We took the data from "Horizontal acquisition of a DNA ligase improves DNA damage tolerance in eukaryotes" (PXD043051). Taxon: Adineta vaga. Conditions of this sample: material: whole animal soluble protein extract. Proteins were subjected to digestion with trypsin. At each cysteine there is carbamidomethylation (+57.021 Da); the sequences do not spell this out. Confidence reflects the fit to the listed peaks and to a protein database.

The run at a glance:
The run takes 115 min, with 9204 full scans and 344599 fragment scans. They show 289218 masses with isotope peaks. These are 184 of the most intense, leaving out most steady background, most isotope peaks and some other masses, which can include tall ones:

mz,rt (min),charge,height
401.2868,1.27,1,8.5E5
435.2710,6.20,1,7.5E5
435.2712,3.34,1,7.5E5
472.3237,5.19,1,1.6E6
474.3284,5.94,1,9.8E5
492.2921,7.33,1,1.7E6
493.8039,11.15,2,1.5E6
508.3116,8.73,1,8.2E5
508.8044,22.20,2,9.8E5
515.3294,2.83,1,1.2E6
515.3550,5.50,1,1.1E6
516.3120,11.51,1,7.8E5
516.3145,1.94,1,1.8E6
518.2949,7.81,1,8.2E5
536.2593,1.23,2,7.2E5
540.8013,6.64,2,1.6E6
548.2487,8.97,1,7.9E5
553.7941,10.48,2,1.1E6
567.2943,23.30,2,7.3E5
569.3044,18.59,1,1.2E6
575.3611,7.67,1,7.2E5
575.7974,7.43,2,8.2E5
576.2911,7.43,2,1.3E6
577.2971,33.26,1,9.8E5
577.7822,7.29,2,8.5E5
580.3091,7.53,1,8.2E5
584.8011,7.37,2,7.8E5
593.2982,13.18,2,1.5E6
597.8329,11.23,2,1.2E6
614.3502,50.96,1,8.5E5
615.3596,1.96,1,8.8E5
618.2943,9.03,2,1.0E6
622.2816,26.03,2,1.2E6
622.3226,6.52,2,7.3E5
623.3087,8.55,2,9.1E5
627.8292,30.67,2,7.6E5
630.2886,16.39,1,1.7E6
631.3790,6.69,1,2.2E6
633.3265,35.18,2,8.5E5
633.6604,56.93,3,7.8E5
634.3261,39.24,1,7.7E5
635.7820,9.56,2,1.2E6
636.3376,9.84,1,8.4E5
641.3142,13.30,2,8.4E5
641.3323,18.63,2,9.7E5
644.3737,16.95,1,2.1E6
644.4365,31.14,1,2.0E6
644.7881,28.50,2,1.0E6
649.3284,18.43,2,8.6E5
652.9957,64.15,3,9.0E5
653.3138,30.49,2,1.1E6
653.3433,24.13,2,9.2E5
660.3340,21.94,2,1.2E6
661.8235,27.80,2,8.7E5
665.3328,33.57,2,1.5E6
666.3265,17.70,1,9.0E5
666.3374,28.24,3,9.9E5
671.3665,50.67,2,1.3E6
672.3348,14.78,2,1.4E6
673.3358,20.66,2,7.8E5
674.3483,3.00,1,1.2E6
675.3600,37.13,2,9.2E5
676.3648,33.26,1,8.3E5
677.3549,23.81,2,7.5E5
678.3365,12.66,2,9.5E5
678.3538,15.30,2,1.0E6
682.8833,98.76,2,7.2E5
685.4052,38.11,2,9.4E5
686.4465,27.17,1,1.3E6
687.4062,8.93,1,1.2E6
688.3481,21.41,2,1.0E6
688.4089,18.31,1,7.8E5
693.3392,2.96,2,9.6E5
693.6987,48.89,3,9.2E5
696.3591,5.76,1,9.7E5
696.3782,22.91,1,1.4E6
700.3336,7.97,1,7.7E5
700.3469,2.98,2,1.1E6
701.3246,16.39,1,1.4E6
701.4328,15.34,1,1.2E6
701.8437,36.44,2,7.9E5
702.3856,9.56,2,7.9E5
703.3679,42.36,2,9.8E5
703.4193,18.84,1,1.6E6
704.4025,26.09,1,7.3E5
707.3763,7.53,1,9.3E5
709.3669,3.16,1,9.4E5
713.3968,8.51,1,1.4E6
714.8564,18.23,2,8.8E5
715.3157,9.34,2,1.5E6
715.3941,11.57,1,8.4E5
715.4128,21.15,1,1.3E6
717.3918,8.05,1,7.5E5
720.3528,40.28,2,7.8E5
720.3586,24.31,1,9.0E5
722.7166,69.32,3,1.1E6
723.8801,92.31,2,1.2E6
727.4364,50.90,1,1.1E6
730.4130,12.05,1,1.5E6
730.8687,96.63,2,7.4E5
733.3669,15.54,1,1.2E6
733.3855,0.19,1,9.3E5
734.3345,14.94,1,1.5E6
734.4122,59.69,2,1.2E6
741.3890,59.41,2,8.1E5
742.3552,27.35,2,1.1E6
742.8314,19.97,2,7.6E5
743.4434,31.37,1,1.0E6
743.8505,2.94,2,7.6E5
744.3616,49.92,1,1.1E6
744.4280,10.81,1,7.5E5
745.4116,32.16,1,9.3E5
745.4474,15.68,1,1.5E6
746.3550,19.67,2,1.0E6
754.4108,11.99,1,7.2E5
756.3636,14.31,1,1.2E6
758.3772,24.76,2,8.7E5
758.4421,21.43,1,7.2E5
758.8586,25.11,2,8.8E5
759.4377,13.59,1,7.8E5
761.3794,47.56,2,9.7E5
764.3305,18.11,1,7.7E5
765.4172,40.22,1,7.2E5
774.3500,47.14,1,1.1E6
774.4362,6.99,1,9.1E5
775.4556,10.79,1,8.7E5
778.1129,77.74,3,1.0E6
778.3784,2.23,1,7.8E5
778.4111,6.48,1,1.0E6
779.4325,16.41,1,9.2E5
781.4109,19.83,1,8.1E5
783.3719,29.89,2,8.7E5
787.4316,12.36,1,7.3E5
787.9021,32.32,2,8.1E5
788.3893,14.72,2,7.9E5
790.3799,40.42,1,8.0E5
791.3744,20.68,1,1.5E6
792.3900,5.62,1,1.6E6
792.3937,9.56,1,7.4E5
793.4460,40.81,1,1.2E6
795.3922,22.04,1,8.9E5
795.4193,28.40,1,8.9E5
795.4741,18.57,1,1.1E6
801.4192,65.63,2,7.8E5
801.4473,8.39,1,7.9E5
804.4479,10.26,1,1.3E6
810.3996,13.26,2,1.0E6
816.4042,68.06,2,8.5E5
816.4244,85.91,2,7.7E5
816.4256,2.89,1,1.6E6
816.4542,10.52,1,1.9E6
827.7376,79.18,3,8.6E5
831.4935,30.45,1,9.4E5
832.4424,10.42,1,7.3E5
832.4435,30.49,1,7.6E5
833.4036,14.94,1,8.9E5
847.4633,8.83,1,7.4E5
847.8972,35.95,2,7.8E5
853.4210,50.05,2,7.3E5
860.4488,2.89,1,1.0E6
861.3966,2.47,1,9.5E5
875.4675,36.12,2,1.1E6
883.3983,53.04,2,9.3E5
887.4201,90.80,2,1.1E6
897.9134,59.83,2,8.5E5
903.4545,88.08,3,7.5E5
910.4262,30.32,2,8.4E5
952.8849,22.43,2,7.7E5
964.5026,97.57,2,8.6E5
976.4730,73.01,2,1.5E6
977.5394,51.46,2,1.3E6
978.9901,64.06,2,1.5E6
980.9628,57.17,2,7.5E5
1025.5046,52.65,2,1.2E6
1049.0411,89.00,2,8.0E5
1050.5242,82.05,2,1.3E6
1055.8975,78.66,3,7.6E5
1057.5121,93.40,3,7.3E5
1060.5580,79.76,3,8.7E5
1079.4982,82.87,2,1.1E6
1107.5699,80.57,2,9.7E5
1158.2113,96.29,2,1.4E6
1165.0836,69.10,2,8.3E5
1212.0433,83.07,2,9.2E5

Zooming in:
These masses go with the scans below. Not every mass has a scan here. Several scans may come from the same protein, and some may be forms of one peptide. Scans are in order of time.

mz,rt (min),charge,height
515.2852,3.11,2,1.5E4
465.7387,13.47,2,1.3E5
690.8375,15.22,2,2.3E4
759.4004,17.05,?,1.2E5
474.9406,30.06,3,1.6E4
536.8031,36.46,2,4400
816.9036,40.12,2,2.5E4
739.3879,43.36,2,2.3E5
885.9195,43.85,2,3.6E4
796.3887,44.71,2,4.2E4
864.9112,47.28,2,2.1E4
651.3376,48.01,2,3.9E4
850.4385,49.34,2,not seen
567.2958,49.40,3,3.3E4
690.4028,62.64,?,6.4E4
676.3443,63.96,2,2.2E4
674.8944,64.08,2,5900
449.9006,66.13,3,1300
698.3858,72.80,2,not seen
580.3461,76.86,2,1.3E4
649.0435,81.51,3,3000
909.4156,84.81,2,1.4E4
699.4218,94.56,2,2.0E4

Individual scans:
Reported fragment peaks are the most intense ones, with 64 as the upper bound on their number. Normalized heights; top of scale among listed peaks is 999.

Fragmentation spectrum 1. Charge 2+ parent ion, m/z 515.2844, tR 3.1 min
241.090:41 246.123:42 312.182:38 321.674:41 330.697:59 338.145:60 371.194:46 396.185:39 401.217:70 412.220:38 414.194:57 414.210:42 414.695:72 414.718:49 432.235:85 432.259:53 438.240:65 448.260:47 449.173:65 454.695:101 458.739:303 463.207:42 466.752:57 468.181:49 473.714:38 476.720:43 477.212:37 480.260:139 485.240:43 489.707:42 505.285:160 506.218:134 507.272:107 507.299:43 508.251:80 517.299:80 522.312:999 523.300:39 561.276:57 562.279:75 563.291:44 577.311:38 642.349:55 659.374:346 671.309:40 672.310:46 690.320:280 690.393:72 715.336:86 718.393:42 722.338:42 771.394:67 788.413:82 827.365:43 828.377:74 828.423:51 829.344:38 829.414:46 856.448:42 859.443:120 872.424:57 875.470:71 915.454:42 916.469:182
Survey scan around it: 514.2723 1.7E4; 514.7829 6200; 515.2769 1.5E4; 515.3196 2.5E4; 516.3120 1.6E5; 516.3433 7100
Putative IDs:
1. LGAEHPLHR (95%)
Source protein: Tetratricopeptide repeat protein 29 (EDS130_LOCUS27180, A0A814YWN9, Adineta ricciae)
Assigned peaks: y2 at 312.182, y5-NH3^2 at 321.674, internal AEH at 338.145, b4 at 371.194, y8^2 at 458.739, y4-NH3 at 505.285, b5 at 508.251, y4 at 522.312, y5-NH3 at 642.349, y5 at 659.374, a7 at 690.393, b7 at 718.393, y6-NH3 at 771.394, y6 at 788.413, y7 at 859.443, y8 at 916.469

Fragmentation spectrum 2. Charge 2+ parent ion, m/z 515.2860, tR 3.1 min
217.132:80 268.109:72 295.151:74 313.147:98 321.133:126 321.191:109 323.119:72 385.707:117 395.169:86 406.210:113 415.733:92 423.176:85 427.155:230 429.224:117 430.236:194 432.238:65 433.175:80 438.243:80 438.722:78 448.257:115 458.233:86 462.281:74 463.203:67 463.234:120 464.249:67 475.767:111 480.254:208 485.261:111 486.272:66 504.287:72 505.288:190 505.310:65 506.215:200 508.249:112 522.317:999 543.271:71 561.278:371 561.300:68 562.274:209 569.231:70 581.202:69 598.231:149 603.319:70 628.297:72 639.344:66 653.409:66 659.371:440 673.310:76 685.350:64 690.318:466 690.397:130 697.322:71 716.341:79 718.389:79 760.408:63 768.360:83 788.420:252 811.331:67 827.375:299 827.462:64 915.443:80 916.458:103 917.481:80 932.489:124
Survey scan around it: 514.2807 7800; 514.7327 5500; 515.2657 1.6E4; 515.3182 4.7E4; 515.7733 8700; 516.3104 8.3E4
Same precursor as scan 1 and at about the same time. Recurring here: scan 1's b5, b7, y4, y5, y6 and y8.
Putative IDs:
1. LGAEHPLHR (90%)
Source protein: Tetratricopeptide repeat protein 29 (EDS130_LOCUS27180, A0A814YWN9, Adineta ricciae)
Assigned peaks: y2-NH3 at 295.151, y6-H2O^2 at 385.707, internal GAEH at 395.169, y7^2 at 430.236, a5 at 480.254, internal HPLH at 485.261, y4-NH3 at 505.288, b5 at 508.249, y4 at 522.317, y5 at 659.371, a7 at 690.397, b7 at 718.389, y6 at 788.420, y8 at 916.458

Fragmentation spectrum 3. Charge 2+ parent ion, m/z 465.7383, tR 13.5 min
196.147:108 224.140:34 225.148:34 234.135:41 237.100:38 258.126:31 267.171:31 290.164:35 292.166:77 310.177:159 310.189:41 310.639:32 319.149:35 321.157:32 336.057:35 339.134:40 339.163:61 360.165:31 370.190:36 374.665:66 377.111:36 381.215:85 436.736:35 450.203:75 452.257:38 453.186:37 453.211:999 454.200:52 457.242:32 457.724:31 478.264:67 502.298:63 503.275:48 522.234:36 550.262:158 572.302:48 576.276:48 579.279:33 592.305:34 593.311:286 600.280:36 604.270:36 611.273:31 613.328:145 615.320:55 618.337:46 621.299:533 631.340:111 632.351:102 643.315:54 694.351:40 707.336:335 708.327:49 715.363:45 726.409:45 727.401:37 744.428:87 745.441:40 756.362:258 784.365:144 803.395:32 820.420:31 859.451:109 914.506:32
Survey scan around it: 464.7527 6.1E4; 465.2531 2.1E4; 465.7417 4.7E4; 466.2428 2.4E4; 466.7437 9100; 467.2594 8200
Putative IDs: none found

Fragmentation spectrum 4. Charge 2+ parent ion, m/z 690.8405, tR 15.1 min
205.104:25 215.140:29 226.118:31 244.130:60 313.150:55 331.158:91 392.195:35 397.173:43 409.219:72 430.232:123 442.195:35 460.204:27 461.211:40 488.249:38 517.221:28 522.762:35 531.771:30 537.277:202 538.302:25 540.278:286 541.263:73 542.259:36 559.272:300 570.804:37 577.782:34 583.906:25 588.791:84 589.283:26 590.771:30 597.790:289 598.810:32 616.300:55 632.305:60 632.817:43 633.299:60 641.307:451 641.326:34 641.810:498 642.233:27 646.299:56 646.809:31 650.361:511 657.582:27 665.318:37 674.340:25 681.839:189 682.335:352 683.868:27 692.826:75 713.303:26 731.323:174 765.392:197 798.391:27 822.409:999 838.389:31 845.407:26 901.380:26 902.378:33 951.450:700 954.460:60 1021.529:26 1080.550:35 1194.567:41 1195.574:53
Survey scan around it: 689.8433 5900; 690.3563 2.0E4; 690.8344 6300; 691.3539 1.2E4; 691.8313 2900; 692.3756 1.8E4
Putative IDs:
1. VSDKEGDIQYAR (99%)
Source protein: Tetratricopeptide repeat protein 29 (EDS130_LOCUS27180, A0A814YWN9, Adineta ricciae)
Assigned peaks: internal DK at 244.130, internal SDK-H2O at 313.150, internal SDK at 331.158, y3-NH3 at 392.195, y3 at 409.219, b4 at 430.232, internal SDKE at 460.204, y4 at 537.277, y9^2 at 540.278, b5-H2O at 541.263, b5 at 559.272, y10-H2O^2 at 588.791, y10-NH3^2 at 589.283, y10^2 at 597.790, b6 at 616.300, y11-H2O^2 at 632.305, y11^2 at 641.307, y11^2+i at 641.810, y5 at 650.361, p-H2O^2 at 681.839, p-NH3^2 at 682.335, b7-H2O at 713.303, b7 at 731.323, y6 at 765.392, y7 at 822.409, y8 at 951.450, b9-H2O at 954.460, y10 at 1194.567, y10+i at 1195.574

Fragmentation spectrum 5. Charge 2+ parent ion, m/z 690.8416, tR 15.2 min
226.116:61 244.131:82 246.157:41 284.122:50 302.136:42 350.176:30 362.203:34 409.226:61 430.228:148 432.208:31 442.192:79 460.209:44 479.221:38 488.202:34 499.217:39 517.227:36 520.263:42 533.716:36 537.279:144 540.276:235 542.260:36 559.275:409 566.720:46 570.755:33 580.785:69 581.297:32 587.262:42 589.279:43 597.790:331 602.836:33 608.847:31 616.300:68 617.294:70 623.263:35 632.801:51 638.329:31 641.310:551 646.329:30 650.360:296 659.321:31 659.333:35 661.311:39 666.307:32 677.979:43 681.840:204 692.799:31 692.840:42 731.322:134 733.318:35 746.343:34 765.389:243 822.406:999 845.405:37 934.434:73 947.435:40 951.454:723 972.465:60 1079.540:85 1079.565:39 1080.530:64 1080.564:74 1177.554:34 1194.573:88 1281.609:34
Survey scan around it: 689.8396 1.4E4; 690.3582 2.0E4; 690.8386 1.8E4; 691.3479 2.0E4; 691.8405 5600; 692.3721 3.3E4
The same precursor as scan 4 and at about the same time. Shared peaks include that scan's y5, y6, y7, y8, y9^2, y10, y10^2 and y11^2.
Putative IDs:
1. VSDKEGDIQYAR (99%)
Source protein: Tetratricopeptide repeat protein 29 (EDS130_LOCUS27180, A0A814YWN9, Adineta ricciae)
Assigned peaks: internal DK at 244.131, y2 at 246.157, b3-H2O at 284.122, b3 at 302.136, y3 at 409.226, b4 at 430.228, y4 at 537.279, y9^2 at 540.276, b5 at 559.275, y10-NH3^2 at 589.279, y10^2 at 597.790, b6 at 616.300, y11-NH3^2 at 632.801, y11^2 at 641.310, y5 at 650.360, p-H2O^2 at 681.840, b7 at 731.322, y6 at 765.389, y7 at 822.406, y8-NH3 at 934.434, y8 at 951.454, b9 at 972.465, y9 at 1079.540, y10-NH3 at 1177.554, y10 at 1194.573, y11 at 1281.609

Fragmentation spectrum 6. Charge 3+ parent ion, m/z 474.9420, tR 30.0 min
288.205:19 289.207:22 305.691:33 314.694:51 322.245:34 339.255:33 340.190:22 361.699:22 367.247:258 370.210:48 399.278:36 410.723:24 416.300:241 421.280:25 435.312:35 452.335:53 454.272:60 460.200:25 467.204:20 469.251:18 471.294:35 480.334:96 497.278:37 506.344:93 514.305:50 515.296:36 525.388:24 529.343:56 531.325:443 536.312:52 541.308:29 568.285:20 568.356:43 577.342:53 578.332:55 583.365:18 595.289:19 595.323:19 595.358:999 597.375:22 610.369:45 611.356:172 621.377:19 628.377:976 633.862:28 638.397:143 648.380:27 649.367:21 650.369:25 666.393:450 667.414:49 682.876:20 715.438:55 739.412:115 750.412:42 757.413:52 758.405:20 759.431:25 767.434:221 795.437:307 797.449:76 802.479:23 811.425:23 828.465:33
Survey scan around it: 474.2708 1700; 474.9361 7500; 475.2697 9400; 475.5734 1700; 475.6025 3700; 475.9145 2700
Putative IDs:
1. RPLLDAEPDKLR (99%)
Source protein: Tetratricopeptide repeat protein 29 (EDS130_LOCUS27180, A0A814YWN9, Adineta ricciae)
Assigned peaks: y2 at 288.205, y5-H2O^2 at 305.691, y5^2 at 314.694, a3 at 339.255, b3 at 367.247, y6-H2O^2 at 370.210, y3-NH3 at 399.278, y3 at 416.300, a4 at 452.335, b4 at 480.334, y4-NH3 at 514.305, y4 at 531.325, b5-H2O at 577.342, b5-NH3 at 578.332, b5 at 595.358, y5-H2O at 610.369, y5-NH3 at 611.356, y5 at 628.377, y11^2 at 633.862, a6 at 638.397, b6-H2O at 648.380, b6-NH3 at 649.367, b6 at 666.393, y6-H2O at 739.412, y6 at 757.413, b7 at 795.437, y7-NH3 at 811.425, y7 at 828.465

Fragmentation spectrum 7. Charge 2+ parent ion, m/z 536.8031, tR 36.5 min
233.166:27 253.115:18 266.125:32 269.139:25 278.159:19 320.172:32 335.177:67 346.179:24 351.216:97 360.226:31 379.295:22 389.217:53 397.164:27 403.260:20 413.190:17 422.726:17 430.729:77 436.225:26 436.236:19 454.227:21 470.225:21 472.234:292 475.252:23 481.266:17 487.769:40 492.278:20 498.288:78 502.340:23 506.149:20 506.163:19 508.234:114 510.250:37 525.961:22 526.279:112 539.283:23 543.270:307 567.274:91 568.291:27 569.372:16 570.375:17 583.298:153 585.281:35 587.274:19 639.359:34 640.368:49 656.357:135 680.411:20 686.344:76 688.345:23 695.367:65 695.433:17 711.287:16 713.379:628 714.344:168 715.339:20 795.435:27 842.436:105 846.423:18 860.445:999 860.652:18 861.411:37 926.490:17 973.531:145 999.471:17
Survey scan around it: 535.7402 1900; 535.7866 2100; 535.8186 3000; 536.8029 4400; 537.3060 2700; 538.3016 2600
Putative IDs:
1. VLFGIAHGMK (99%)
Source protein: Tetratricopeptide repeat protein 29 (EDS130_LOCUS27180, A0A814YWN9, Adineta ricciae)
Assigned peaks: internal AHG at 266.125, y2 at 278.159, y6-NH3^2 at 320.172, y3 at 335.177, b3 at 360.226, b8-H2O^2 at 389.217, internal AHGM at 397.164, y8^2 at 430.729, y4-H2O at 454.227, y4 at 472.234, y5 at 543.270, y6 at 656.357, y7 at 713.379, y8 at 860.445, b9 at 926.490, y9 at 973.531

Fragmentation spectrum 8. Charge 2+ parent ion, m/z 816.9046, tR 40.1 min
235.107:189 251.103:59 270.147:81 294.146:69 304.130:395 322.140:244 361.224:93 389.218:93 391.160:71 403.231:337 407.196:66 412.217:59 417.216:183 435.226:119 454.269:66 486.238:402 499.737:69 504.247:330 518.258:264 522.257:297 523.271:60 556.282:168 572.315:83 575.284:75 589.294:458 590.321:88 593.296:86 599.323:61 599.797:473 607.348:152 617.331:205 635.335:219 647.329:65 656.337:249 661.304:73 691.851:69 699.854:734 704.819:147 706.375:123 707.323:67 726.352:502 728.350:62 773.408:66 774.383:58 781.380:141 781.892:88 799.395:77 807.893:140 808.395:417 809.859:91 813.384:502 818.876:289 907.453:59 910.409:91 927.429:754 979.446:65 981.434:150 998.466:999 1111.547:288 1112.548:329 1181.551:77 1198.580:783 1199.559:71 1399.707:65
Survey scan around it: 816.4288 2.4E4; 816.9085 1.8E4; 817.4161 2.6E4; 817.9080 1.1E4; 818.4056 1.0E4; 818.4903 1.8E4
Putative IDs:
1. AYSISLANSHADLDR (99%)
Source protein: Tetratricopeptide repeat protein 29 (EDS130_LOCUS27180, A0A814YWN9, Adineta ricciae)
Assigned peaks: b2 at 235.107, internal YS at 251.103, a3 at 294.146, b3-H2O at 304.130, b3 at 322.140, y3 at 403.231, y7^2 at 407.196, b4-H2O at 417.216, b4 at 435.226, y9^2 at 499.737, b5-H2O at 504.247, y4 at 518.258, b5 at 522.257, y10^2 at 556.282, y5 at 589.294, y11^2 at 599.797, a6 at 607.348, b6-H2O at 617.331, b6 at 635.335, y12-H2O^2 at 647.329, y12^2 at 656.337, y13^2 at 699.854, b7 at 706.375, y6 at 726.352, y14^2 at 781.380, p-H2O^2 at 807.893, p-NH3^2 at 808.395, y7 at 813.384, b9 at 907.453, y8-NH3 at 910.409, y8 at 927.429, y9-NH3 at 981.434, y9 at 998.466, y10 at 1111.547, y10+i at 1112.548, y11-NH3 at 1181.551, y11 at 1198.580

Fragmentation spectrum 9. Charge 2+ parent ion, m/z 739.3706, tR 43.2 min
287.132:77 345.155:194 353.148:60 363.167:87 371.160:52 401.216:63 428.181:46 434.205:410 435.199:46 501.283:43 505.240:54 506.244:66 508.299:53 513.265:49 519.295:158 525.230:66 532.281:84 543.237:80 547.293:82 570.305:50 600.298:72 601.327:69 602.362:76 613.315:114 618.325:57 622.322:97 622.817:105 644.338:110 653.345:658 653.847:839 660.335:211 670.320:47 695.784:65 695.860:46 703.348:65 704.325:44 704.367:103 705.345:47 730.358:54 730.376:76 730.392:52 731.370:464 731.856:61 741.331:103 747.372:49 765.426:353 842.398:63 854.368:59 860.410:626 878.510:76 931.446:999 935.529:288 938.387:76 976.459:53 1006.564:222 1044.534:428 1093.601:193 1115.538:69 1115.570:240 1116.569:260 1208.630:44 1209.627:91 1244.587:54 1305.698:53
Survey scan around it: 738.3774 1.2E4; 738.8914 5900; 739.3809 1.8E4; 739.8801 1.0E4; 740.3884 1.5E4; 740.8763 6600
Putative IDs:
1. FSQAIAEAQEIDR (99%)
Source protein: Amidase domain-containing protein (XAT740_LOCUS7281, A0A813YN18, Adineta ricciae)
Assigned peaks: b3-H2O at 345.155, b3 at 363.167, b4 at 434.205, a5 at 519.295, y4 at 532.281, b5 at 547.293, y11-H2O^2 at 613.315, b6 at 618.325, y11^2 at 622.322, y5 at 660.335, p-H2O^2 at 730.358, y6 at 731.370, b7 at 747.372, y7-H2O at 842.398, y7 at 860.410, y8 at 931.446, y9 at 1044.534, y10 at 1115.570, y10+i at 1116.569

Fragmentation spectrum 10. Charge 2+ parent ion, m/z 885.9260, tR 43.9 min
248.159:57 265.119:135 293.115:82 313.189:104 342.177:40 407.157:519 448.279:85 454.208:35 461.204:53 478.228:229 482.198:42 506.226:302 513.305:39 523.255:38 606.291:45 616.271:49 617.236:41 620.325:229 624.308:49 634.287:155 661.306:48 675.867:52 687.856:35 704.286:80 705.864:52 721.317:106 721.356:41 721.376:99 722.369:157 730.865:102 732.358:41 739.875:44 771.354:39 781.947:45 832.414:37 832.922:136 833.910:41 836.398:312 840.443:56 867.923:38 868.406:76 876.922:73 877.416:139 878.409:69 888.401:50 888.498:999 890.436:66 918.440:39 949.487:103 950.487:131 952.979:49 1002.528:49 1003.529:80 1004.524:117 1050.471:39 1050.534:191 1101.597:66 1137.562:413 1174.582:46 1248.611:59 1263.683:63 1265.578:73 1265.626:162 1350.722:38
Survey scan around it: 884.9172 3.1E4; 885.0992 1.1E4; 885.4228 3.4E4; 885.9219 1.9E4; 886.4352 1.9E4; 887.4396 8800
Putative IDs:
1. YENVQSTLDTGDSLTK (99%)
Source protein: Rhodanese domain-containing protein (EDS130_LOCUS11770, A0A814CGQ3, Adineta ricciae)
Assigned peaks: y2 at 248.159, a2 at 265.119, b2 at 293.115, internal NVQ at 342.177, b3 at 407.157, y4 at 448.279, a4 at 478.228, b4 at 506.226, a5 at 606.291, b5-H2O at 616.271, y6 at 620.325, y12-H2O^2 at 624.308, b5 at 634.287, b6-NH3 at 704.286, b6 at 721.317, y7 at 721.376, y14-H2O^2 at 730.865, y14^2 at 739.875, y8 at 836.398, p-H2O^2 at 876.922, p-NH3^2 at 877.416, y9 at 949.487, b9 at 1050.471, y10 at 1050.534, y11 at 1137.562, y12-NH3 at 1248.611, y12 at 1265.626

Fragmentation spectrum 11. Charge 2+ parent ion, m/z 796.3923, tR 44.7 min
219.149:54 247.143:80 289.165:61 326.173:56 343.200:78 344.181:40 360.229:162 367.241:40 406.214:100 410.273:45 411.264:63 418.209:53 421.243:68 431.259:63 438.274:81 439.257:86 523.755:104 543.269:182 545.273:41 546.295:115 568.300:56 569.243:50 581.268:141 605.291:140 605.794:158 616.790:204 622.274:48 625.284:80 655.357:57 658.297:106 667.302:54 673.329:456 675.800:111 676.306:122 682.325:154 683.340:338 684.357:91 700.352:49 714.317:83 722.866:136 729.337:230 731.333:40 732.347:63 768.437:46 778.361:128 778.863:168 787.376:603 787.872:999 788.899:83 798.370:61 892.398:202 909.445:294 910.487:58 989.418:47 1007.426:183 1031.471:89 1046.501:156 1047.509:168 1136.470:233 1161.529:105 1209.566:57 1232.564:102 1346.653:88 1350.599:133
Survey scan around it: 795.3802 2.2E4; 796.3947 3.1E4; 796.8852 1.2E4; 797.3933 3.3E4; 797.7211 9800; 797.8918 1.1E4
Putative IDs: no confident match

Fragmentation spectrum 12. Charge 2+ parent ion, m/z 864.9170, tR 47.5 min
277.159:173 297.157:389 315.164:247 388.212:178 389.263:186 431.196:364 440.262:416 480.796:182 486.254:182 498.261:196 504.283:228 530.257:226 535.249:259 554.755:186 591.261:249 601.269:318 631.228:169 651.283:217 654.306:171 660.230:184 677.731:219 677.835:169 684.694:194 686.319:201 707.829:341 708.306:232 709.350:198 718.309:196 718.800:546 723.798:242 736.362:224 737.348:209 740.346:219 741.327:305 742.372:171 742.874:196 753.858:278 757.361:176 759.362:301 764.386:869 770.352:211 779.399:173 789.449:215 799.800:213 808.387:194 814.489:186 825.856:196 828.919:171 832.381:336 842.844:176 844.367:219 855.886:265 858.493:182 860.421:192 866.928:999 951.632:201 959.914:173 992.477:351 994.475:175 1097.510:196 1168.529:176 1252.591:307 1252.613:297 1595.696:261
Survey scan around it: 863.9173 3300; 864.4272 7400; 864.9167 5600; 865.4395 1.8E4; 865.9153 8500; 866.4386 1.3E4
Putative IDs:
1. NSLYGTTNNPYDLTR (55%)
Source protein: Amidase domain-containing protein (XAT740_LOCUS7281, A0A813YN18, Adineta ricciae), if the peptide is right
Assigned peaks: b3-H2O at 297.157, b3 at 315.164, y4 at 504.283, b5 at 535.249, y12^2 at 707.829, a7 at 709.350, b7 at 737.348, y6 at 764.386, y7-H2O at 860.421, y8 at 992.477

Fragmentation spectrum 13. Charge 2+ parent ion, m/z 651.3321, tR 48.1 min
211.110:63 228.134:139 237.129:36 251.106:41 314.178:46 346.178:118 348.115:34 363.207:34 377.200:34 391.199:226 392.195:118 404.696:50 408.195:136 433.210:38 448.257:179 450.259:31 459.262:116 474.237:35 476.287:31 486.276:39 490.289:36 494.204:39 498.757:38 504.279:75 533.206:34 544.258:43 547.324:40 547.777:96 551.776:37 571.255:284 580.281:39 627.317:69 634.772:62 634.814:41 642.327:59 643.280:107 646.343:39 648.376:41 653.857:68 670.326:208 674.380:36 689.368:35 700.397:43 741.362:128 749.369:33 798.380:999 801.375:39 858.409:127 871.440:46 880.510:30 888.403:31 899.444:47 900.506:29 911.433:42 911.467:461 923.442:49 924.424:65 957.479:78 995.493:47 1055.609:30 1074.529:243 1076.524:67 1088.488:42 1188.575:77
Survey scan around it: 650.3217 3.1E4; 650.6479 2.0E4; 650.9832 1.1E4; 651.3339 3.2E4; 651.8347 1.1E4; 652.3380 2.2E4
Putative IDs:
1. INYLGAVYCTK (99%)
Source protein: 3-dehydrosphinganine reductase (EDS130_LOCUS13412, A0A814EWT3, Adineta ricciae)
Assigned peaks: b2-NH3 at 211.110, b2 at 228.134, a3 at 363.207, b3 at 391.199, y3 at 408.195, a4 at 476.287, b4-H2O at 486.276, internal AVYC at 494.204, b4 at 504.279, y4 at 571.255, p-H2O^2 at 642.327, y5 at 670.326, y6 at 741.362, y7 at 798.380, y8 at 911.467, y9 at 1074.529, y10 at 1188.575

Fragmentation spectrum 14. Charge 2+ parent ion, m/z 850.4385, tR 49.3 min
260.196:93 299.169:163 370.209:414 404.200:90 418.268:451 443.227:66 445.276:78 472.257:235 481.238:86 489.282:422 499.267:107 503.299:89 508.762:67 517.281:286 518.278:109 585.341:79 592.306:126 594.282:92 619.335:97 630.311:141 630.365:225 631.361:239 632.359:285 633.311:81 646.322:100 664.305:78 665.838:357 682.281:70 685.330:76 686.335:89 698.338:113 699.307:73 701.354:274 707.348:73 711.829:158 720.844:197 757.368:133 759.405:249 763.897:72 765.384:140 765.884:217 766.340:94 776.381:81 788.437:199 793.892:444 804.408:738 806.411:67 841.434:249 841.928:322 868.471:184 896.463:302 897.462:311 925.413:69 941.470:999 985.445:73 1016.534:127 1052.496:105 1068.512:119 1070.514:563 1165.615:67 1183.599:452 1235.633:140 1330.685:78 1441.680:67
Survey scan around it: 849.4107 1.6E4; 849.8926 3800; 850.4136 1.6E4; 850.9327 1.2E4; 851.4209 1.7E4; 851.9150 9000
Putative IDs:
1. LGQAFLEHGDVDSALK (99%)
Source protein: Tetratricopeptide repeat protein 29 (EDS130_LOCUS27180, A0A814YWN9, Adineta ricciae)
Assigned peaks: y2 at 260.196, b3 at 299.169, b4 at 370.209, y4 at 418.268, a5 at 489.282, b5-H2O at 499.267, b5 at 517.281, y11^2 at 592.306, b6 at 630.365, y6 at 632.359, y12^2 at 665.838, b13^2 at 685.330, y13^2 at 701.354, b14-H2O^2 at 711.829, b14^2 at 720.844, b7 at 759.405, y14^2 at 765.384, y14^2+i at 765.884, y15^2 at 793.892, y8 at 804.408, p-H2O^2 at 841.434, p-NH3^2 at 841.928, a8 at 868.471, b8 at 896.463, b8+i at 897.462, y9 at 941.470, y10-H2O at 1052.496, b10 at 1068.512, y10 at 1070.514, y11 at 1183.599, y12 at 1330.685

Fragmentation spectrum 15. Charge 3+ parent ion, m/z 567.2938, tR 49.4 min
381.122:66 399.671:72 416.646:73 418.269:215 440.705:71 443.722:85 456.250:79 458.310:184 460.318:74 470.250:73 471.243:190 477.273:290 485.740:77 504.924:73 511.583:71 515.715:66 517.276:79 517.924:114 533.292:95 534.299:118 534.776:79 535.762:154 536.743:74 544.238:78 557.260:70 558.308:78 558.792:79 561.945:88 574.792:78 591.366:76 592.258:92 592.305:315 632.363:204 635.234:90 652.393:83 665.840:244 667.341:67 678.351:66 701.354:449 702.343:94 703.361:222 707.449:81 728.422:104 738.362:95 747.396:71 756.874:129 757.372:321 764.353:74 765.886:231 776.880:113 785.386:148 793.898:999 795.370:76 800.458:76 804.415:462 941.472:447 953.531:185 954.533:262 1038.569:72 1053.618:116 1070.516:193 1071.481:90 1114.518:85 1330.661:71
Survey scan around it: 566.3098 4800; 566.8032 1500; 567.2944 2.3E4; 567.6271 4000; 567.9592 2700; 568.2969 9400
Same neutral mass as scan 14, in a different charge state and at about the same time. Shared peaks include that scan's y8, y9, y10, y11^2, y12, y12^2, y13^2 and y15^2.
Putative IDs:
1. LGQAFLEHGDVDSALK (99%)
Source protein: Tetratricopeptide repeat protein 29 (EDS130_LOCUS27180, A0A814YWN9, Adineta ricciae)
Assigned peaks: y4 at 418.269, y9^2 at 471.243, b5 at 517.276, y5 at 533.292, y10^2 at 535.762, y11^2 at 592.305, y6 at 632.363, y12^2 at 665.840, y13^2 at 701.354, y7 at 747.396, y14-NH3^2 at 756.874, y15-NH3^2 at 785.386, y15^2 at 793.898, y8 at 804.415, y9 at 941.472, y10 at 1070.516, y12 at 1330.661

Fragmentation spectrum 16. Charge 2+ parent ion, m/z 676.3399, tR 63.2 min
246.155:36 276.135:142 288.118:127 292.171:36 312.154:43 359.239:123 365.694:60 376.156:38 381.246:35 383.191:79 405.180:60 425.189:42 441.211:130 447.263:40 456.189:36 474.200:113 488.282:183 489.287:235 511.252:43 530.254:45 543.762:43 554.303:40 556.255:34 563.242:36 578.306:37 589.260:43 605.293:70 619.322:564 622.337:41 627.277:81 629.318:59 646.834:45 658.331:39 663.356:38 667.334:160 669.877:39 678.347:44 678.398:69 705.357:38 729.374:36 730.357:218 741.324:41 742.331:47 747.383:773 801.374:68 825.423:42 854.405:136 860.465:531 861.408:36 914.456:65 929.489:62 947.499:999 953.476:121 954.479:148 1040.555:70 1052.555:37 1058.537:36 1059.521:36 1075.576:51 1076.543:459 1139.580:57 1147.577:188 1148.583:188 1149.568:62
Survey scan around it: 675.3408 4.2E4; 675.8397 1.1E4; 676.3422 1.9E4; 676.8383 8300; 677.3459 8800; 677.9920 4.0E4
Putative IDs:
1. GFAESLQMELAR (99%)
Source protein: 3-dehydrosphinganine reductase (EDS130_LOCUS13412, A0A814EWT3, Adineta ricciae)
Assigned peaks: y2 at 246.155, b3 at 276.135, internal AES at 288.118, y3 at 359.239, b4 at 405.180, b5-H2O at 474.200, y4 at 488.282, y9-NH3^2 at 530.254, b6 at 605.293, y5 at 619.322, p-H2O^2 at 667.334, y6-H2O at 729.374, y6-NH3 at 730.357, y6 at 747.383, y7 at 860.465, y8-H2O at 929.489, y8 at 947.499, y9-H2O at 1058.537, y9-NH3 at 1059.521, y9 at 1076.543, y10 at 1147.577, y10+i at 1148.583

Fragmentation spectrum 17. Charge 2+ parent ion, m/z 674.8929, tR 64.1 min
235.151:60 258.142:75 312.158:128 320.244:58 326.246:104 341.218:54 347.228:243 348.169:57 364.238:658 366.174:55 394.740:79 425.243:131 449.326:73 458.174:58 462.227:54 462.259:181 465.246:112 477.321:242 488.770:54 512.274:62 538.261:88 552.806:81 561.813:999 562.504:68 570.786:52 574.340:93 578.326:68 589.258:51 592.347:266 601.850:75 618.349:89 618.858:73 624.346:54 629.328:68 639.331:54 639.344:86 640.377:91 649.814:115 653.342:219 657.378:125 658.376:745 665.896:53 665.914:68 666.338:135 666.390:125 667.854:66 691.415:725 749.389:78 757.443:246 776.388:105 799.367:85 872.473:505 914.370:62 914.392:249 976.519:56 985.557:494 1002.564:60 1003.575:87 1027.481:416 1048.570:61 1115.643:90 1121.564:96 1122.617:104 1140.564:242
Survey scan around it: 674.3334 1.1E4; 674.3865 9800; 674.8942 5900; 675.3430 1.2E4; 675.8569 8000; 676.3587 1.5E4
Putative IDs:
1. LLHIDVPVN[+0.9840]LSK (99%)
Source protein: Amidase domain-containing protein (XAT740_LOCUS7281, A0A813YN18, Adineta ricciae)
Assigned peaks: internal DVP at 312.158, y3 at 347.228, b3 at 364.238, b7^2 at 394.740, internal IDVP at 425.243, a4 at 449.326, y4 at 462.259, internal HIDV at 465.246, b4 at 477.321, internal PVN[+0.9840]LS at 512.274, y10-H2O^2 at 552.806, y10^2 at 561.813, b5-H2O at 574.340, b5 at 592.347, b11^2 at 601.850, y11^2 at 618.349, y6-H2O at 640.377, y6 at 658.376, p-H2O^2 at 665.896, p-NH3^2 at 666.390, b6 at 691.415, y7 at 757.443, y8 at 872.473, y9 at 985.557, b9 at 1002.564, b10 at 1115.643, y10 at 1122.617

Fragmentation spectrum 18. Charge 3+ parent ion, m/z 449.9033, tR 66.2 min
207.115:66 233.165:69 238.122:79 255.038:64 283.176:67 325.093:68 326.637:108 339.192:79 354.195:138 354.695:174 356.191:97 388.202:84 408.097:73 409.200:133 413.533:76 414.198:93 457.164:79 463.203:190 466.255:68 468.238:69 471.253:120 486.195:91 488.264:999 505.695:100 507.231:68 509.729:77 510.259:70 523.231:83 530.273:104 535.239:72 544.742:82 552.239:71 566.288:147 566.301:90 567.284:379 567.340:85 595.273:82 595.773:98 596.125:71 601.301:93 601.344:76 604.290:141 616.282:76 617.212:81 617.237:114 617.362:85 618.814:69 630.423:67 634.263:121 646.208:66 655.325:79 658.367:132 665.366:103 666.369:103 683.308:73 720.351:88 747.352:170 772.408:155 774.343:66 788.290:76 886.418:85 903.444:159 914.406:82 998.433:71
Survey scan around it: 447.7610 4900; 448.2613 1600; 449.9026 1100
Putative IDs:
1. LPSFMNGIFGHK (99%)
Source protein: Amidase domain-containing protein (XAT740_LOCUS7281, A0A813YN18, Adineta ricciae)
Assigned peaks: internal PSFM at 463.203, y4 at 488.264, b11^2 at 601.301, y5 at 601.344, internal PSFMNG at 634.263, y6 at 658.367, b7 at 747.352, y7 at 772.408, y8-NH3 at 886.418, y8 at 903.444

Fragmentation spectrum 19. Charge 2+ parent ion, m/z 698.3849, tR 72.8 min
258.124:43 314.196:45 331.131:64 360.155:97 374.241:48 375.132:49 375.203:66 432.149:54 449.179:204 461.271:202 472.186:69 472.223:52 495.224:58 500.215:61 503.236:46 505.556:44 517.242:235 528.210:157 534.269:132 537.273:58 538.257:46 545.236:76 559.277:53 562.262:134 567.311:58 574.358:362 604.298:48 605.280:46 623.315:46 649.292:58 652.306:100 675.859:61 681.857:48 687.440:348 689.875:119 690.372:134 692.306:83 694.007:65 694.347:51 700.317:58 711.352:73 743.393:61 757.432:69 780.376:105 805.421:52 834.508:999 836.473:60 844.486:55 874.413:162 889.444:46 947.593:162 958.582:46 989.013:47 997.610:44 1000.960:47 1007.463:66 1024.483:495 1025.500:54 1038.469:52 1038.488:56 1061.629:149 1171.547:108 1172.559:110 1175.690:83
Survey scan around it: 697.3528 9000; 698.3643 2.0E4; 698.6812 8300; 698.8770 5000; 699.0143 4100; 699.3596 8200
Putative IDs:
1. GYNNIFLLSGGLK (99%)
Source protein: Rhodanese domain-containing protein (EDS130_LOCUS11770, A0A814CGQ3, Adineta ricciae)
Assigned peaks: y4 at 374.241, internal NIF at 375.203, b4-NH3 at 432.149, b4 at 449.179, y5 at 461.271, a5 at 534.269, b5-NH3 at 545.236, b5 at 562.262, y6 at 574.358, y7 at 687.440, p-NH3^2 at 689.875, p-NH3^2+i at 690.372, b6-NH3 at 692.306, y8 at 834.508, y9 at 947.593, y10 at 1061.629, y11 at 1175.690

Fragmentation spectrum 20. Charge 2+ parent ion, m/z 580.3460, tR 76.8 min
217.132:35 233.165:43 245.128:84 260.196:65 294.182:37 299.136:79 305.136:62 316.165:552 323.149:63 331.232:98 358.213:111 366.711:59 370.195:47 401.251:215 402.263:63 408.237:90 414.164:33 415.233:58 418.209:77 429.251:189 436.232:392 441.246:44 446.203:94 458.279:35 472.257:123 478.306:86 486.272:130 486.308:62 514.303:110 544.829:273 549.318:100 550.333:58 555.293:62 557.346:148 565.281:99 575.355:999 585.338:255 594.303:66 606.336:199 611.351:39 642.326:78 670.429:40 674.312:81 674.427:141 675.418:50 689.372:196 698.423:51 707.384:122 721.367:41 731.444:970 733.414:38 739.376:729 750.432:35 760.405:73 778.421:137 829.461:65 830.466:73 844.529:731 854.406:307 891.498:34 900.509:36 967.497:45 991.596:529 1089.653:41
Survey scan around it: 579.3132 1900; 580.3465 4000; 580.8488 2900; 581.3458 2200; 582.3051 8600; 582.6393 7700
Putative IDs:
1. APFLGVPFAIK (99%)
Source protein: Amidase domain-containing protein (XAT740_LOCUS7281, A0A813YN18, Adineta ricciae)
Assigned peaks: internal PF-CO at 217.132, internal PF at 245.128, y2 at 260.196, b3 at 316.165, y3 at 331.232, internal PFL at 358.213, a4 at 401.251, internal PFLG at 415.233, b4 at 429.251, a5 at 458.279, y4 at 478.306, b5 at 486.272, internal PFLGV at 514.303, y10^2 at 544.829, a6 at 557.346, y5 at 575.355, b6 at 585.338, internal PFLGVP at 611.351, y6 at 674.427, y7 at 731.444, b8 at 829.461, y8 at 844.529, y9 at 991.596

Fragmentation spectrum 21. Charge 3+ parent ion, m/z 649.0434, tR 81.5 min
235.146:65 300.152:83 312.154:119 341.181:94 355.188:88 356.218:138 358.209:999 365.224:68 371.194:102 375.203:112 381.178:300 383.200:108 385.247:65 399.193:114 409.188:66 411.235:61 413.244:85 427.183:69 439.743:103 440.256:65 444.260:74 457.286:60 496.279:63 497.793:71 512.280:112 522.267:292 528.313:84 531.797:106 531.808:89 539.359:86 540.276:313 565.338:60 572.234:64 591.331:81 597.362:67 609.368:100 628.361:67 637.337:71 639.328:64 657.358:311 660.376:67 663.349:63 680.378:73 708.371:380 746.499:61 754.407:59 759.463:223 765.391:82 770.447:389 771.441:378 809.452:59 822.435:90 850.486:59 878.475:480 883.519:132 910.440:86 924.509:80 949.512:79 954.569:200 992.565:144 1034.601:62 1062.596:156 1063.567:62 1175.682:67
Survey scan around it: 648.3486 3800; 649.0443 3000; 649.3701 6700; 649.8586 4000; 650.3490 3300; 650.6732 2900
Putative IDs:
1. STHTLPAIGLAILEAVPNK (99%)
Source protein: Amidase domain-containing protein (XAT740_LOCUS7281, A0A813YN18, Adineta ricciae)
Assigned peaks: y3-NH3 at 341.181, internal ILE at 356.218, y3 at 358.209, b4-H2O at 409.188, b8^2 at 411.235, internal LEAV at 413.244, b9^2 at 439.743, y4-NH3 at 440.256, b10^2 at 496.279, a5 at 512.280, b5-H2O at 522.267, y5 at 528.313, b11^2 at 531.797, b5 at 540.276, b6 at 637.337, y6 at 657.358, a7 at 680.378, b7 at 708.371, y7 at 770.447, b9 at 878.475, y8 at 883.519, y9 at 954.569, a11 at 1034.601, b11 at 1062.596, b12 at 1175.682

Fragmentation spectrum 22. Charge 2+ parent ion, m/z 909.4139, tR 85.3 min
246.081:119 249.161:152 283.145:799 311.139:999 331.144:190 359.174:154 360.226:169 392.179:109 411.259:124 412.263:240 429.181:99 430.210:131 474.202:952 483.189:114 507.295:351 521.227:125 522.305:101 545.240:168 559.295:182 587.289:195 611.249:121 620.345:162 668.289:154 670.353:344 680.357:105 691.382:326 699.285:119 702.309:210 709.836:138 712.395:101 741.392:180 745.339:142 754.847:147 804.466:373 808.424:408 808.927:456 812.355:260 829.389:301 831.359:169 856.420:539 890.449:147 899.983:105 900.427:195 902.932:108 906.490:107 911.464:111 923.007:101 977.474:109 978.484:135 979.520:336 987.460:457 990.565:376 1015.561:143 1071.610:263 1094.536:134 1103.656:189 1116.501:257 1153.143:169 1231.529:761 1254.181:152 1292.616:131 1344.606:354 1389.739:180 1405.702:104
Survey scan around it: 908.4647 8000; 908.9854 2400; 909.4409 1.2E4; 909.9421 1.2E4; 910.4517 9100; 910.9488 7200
Putative IDs:
1. YFYIDEMDAYFVNK (99%)
Source protein: a variant or close relative of Amidase domain-containing protein (XAT740_LOCUS7281, A0A813YN18, Adineta ricciae)
Assigned peaks: a2 at 283.145, b2 at 311.139, y3 at 360.226, internal YID at 392.179, b3 at 474.202, y4 at 507.295, internal YIDE at 521.227, a4 at 559.295, b4 at 587.289, y5 at 670.353, b5 at 702.309, y6 at 741.392, y12-H2O^2 at 745.339, b6 at 831.359, y7 at 856.420, y8 at 987.460, y9 at 1116.501, y10 at 1231.529, y11 at 1344.606

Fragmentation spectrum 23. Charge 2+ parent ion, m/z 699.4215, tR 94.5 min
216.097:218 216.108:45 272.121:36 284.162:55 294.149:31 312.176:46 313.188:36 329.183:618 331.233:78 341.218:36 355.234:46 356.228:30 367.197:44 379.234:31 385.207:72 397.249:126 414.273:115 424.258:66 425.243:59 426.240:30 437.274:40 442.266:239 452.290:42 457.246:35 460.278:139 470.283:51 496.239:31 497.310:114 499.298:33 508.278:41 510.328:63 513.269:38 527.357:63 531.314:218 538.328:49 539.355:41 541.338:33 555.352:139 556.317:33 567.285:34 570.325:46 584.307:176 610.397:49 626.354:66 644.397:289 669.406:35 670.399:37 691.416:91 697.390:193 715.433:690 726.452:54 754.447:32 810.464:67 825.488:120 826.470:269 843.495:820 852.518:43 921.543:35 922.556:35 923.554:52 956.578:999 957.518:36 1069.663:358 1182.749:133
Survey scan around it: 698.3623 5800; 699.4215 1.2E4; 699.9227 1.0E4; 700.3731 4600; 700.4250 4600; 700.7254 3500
Putative IDs:
1. SQLLLQP[+15.9949]ATVIAK (70%)
Source protein: a variant or close relative of Amidase domain-containing protein (XAT740_LOCUS7281, A0A813YN18, Adineta ricciae), if the peptide is right
Assigned peaks: b2 at 216.097, b3 at 329.183, y3 at 331.233, internal QLL at 355.234, internal P[+15.9949]ATV at 385.207, a4 at 414.273, b4-H2O at 424.258, b4-NH3 at 425.243, b4 at 442.266, y9-NH3^2 at 470.283, a5 at 527.357, b5-NH3 at 538.328, b5 at 555.352, y7 at 715.433, y8-H2O at 825.488, y8-NH3 at 826.470, y8 at 843.495, y9 at 956.578, y10 at 1069.663, y11 at 1182.749

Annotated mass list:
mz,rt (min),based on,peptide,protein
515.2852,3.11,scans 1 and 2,LGAEHPLHR,Tetratricopeptide repeat protein 29 (A0A814YWN9)
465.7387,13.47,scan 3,unlabelled,-
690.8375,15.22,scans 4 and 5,VSDKEGDIQYAR,Tetratricopeptide repeat protein 29 (A0A814YWN9)
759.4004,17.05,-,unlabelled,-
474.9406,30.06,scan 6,RPLLDAEPDKLR,Tetratricopeptide repeat protein 29 (A0A814YWN9)
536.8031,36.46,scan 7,VLFGIAHGMK,Tetratricopeptide repeat protein 29 (A0A814YWN9)
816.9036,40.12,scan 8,AYSISLANSHADLDR,Tetratricopeptide repeat protein 29 (A0A814YWN9)
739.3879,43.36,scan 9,FSQAIAEAQEIDR,Amidase domain-containing protein (A0A813YN18)
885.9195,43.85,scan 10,YENVQSTLDTGDSLTK,Rhodanese domain-containing protein (A0A814CGQ3)
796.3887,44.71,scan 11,unlabelled,-
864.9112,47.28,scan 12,NSLYGTTNNPYDLTR (uncertain),"Amidase domain-containing protein (A0A813YN18), if the peptide is right"
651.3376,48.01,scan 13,INYLGAVYCTK,3-dehydrosphinganine reductase (A0A814EWT3)
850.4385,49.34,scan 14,LGQAFLEHGDVDSALK,Tetratricopeptide repeat protein 29 (A0A814YWN9)
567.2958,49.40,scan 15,LGQAFLEHGDVDSALK,Tetratricopeptide repeat protein 29 (A0A814YWN9)
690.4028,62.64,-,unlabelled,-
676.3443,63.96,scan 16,GFAESLQMELAR,3-dehydrosphinganine reductase (A0A814EWT3)
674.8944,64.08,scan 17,LLHIDVPVN[+0.9840]LSK,Amidase domain-containing protein (A0A813YN18)
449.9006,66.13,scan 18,LPSFMNGIFGHK,Amidase domain-containing protein (A0A813YN18)
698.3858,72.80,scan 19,GYNNIFLLSGGLK,Rhodanese domain-containing protein (A0A814CGQ3)
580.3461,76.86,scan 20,APFLGVPFAIK,Amidase domain-containing protein (A0A813YN18)
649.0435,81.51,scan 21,STHTLPAIGLAILEAVPNK,Amidase domain-containing protein (A0A813YN18)
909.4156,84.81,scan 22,YFYIDEMDAYFVNK,a variant or close relative of Amidase domain-containing protein (A0A813YN18)
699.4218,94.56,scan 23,SQLLLQP[+15.9949]ATVIAK (uncertain),"a variant or close relative of Amidase domain-containing protein (A0A813YN18), if the peptide is right"

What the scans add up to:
- Scans 1, 2, 4, 5, 6, 7, 8, 14 and 15: 6 peptides of Tetratricopeptide repeat protein 29 (EDS130_LOCUS27180, A0A814YWN9, Adineta ricciae). These scans cover residues 104-124, 275-290, 339-350, 375-389 and 392-401 of its 435 residues.
- Scans 9, 17, 18, 20, 21 and 22: 6 peptides of Amidase domain-containing protein (XAT740_LOCUS7281, A0A813YN18, Adineta ricciae) or of its close relatives. Scans 12 and 23 may belong here too.
- Scans 10 and 19: 2 peptides of Rhodanese domain-containing protein (EDS130_LOCUS11770, A0A814CGQ3, Adineta ricciae). These scans cover residues 26-41 and 235-247 of its 376 residues.
- Scans 13 and 16: 2 peptides of 3-dehydrosphinganine reductase (EDS130_LOCUS13412, A0A814EWT3, Adineta ricciae). These scans cover residues 358-368 and 409-420 of its 538 residues.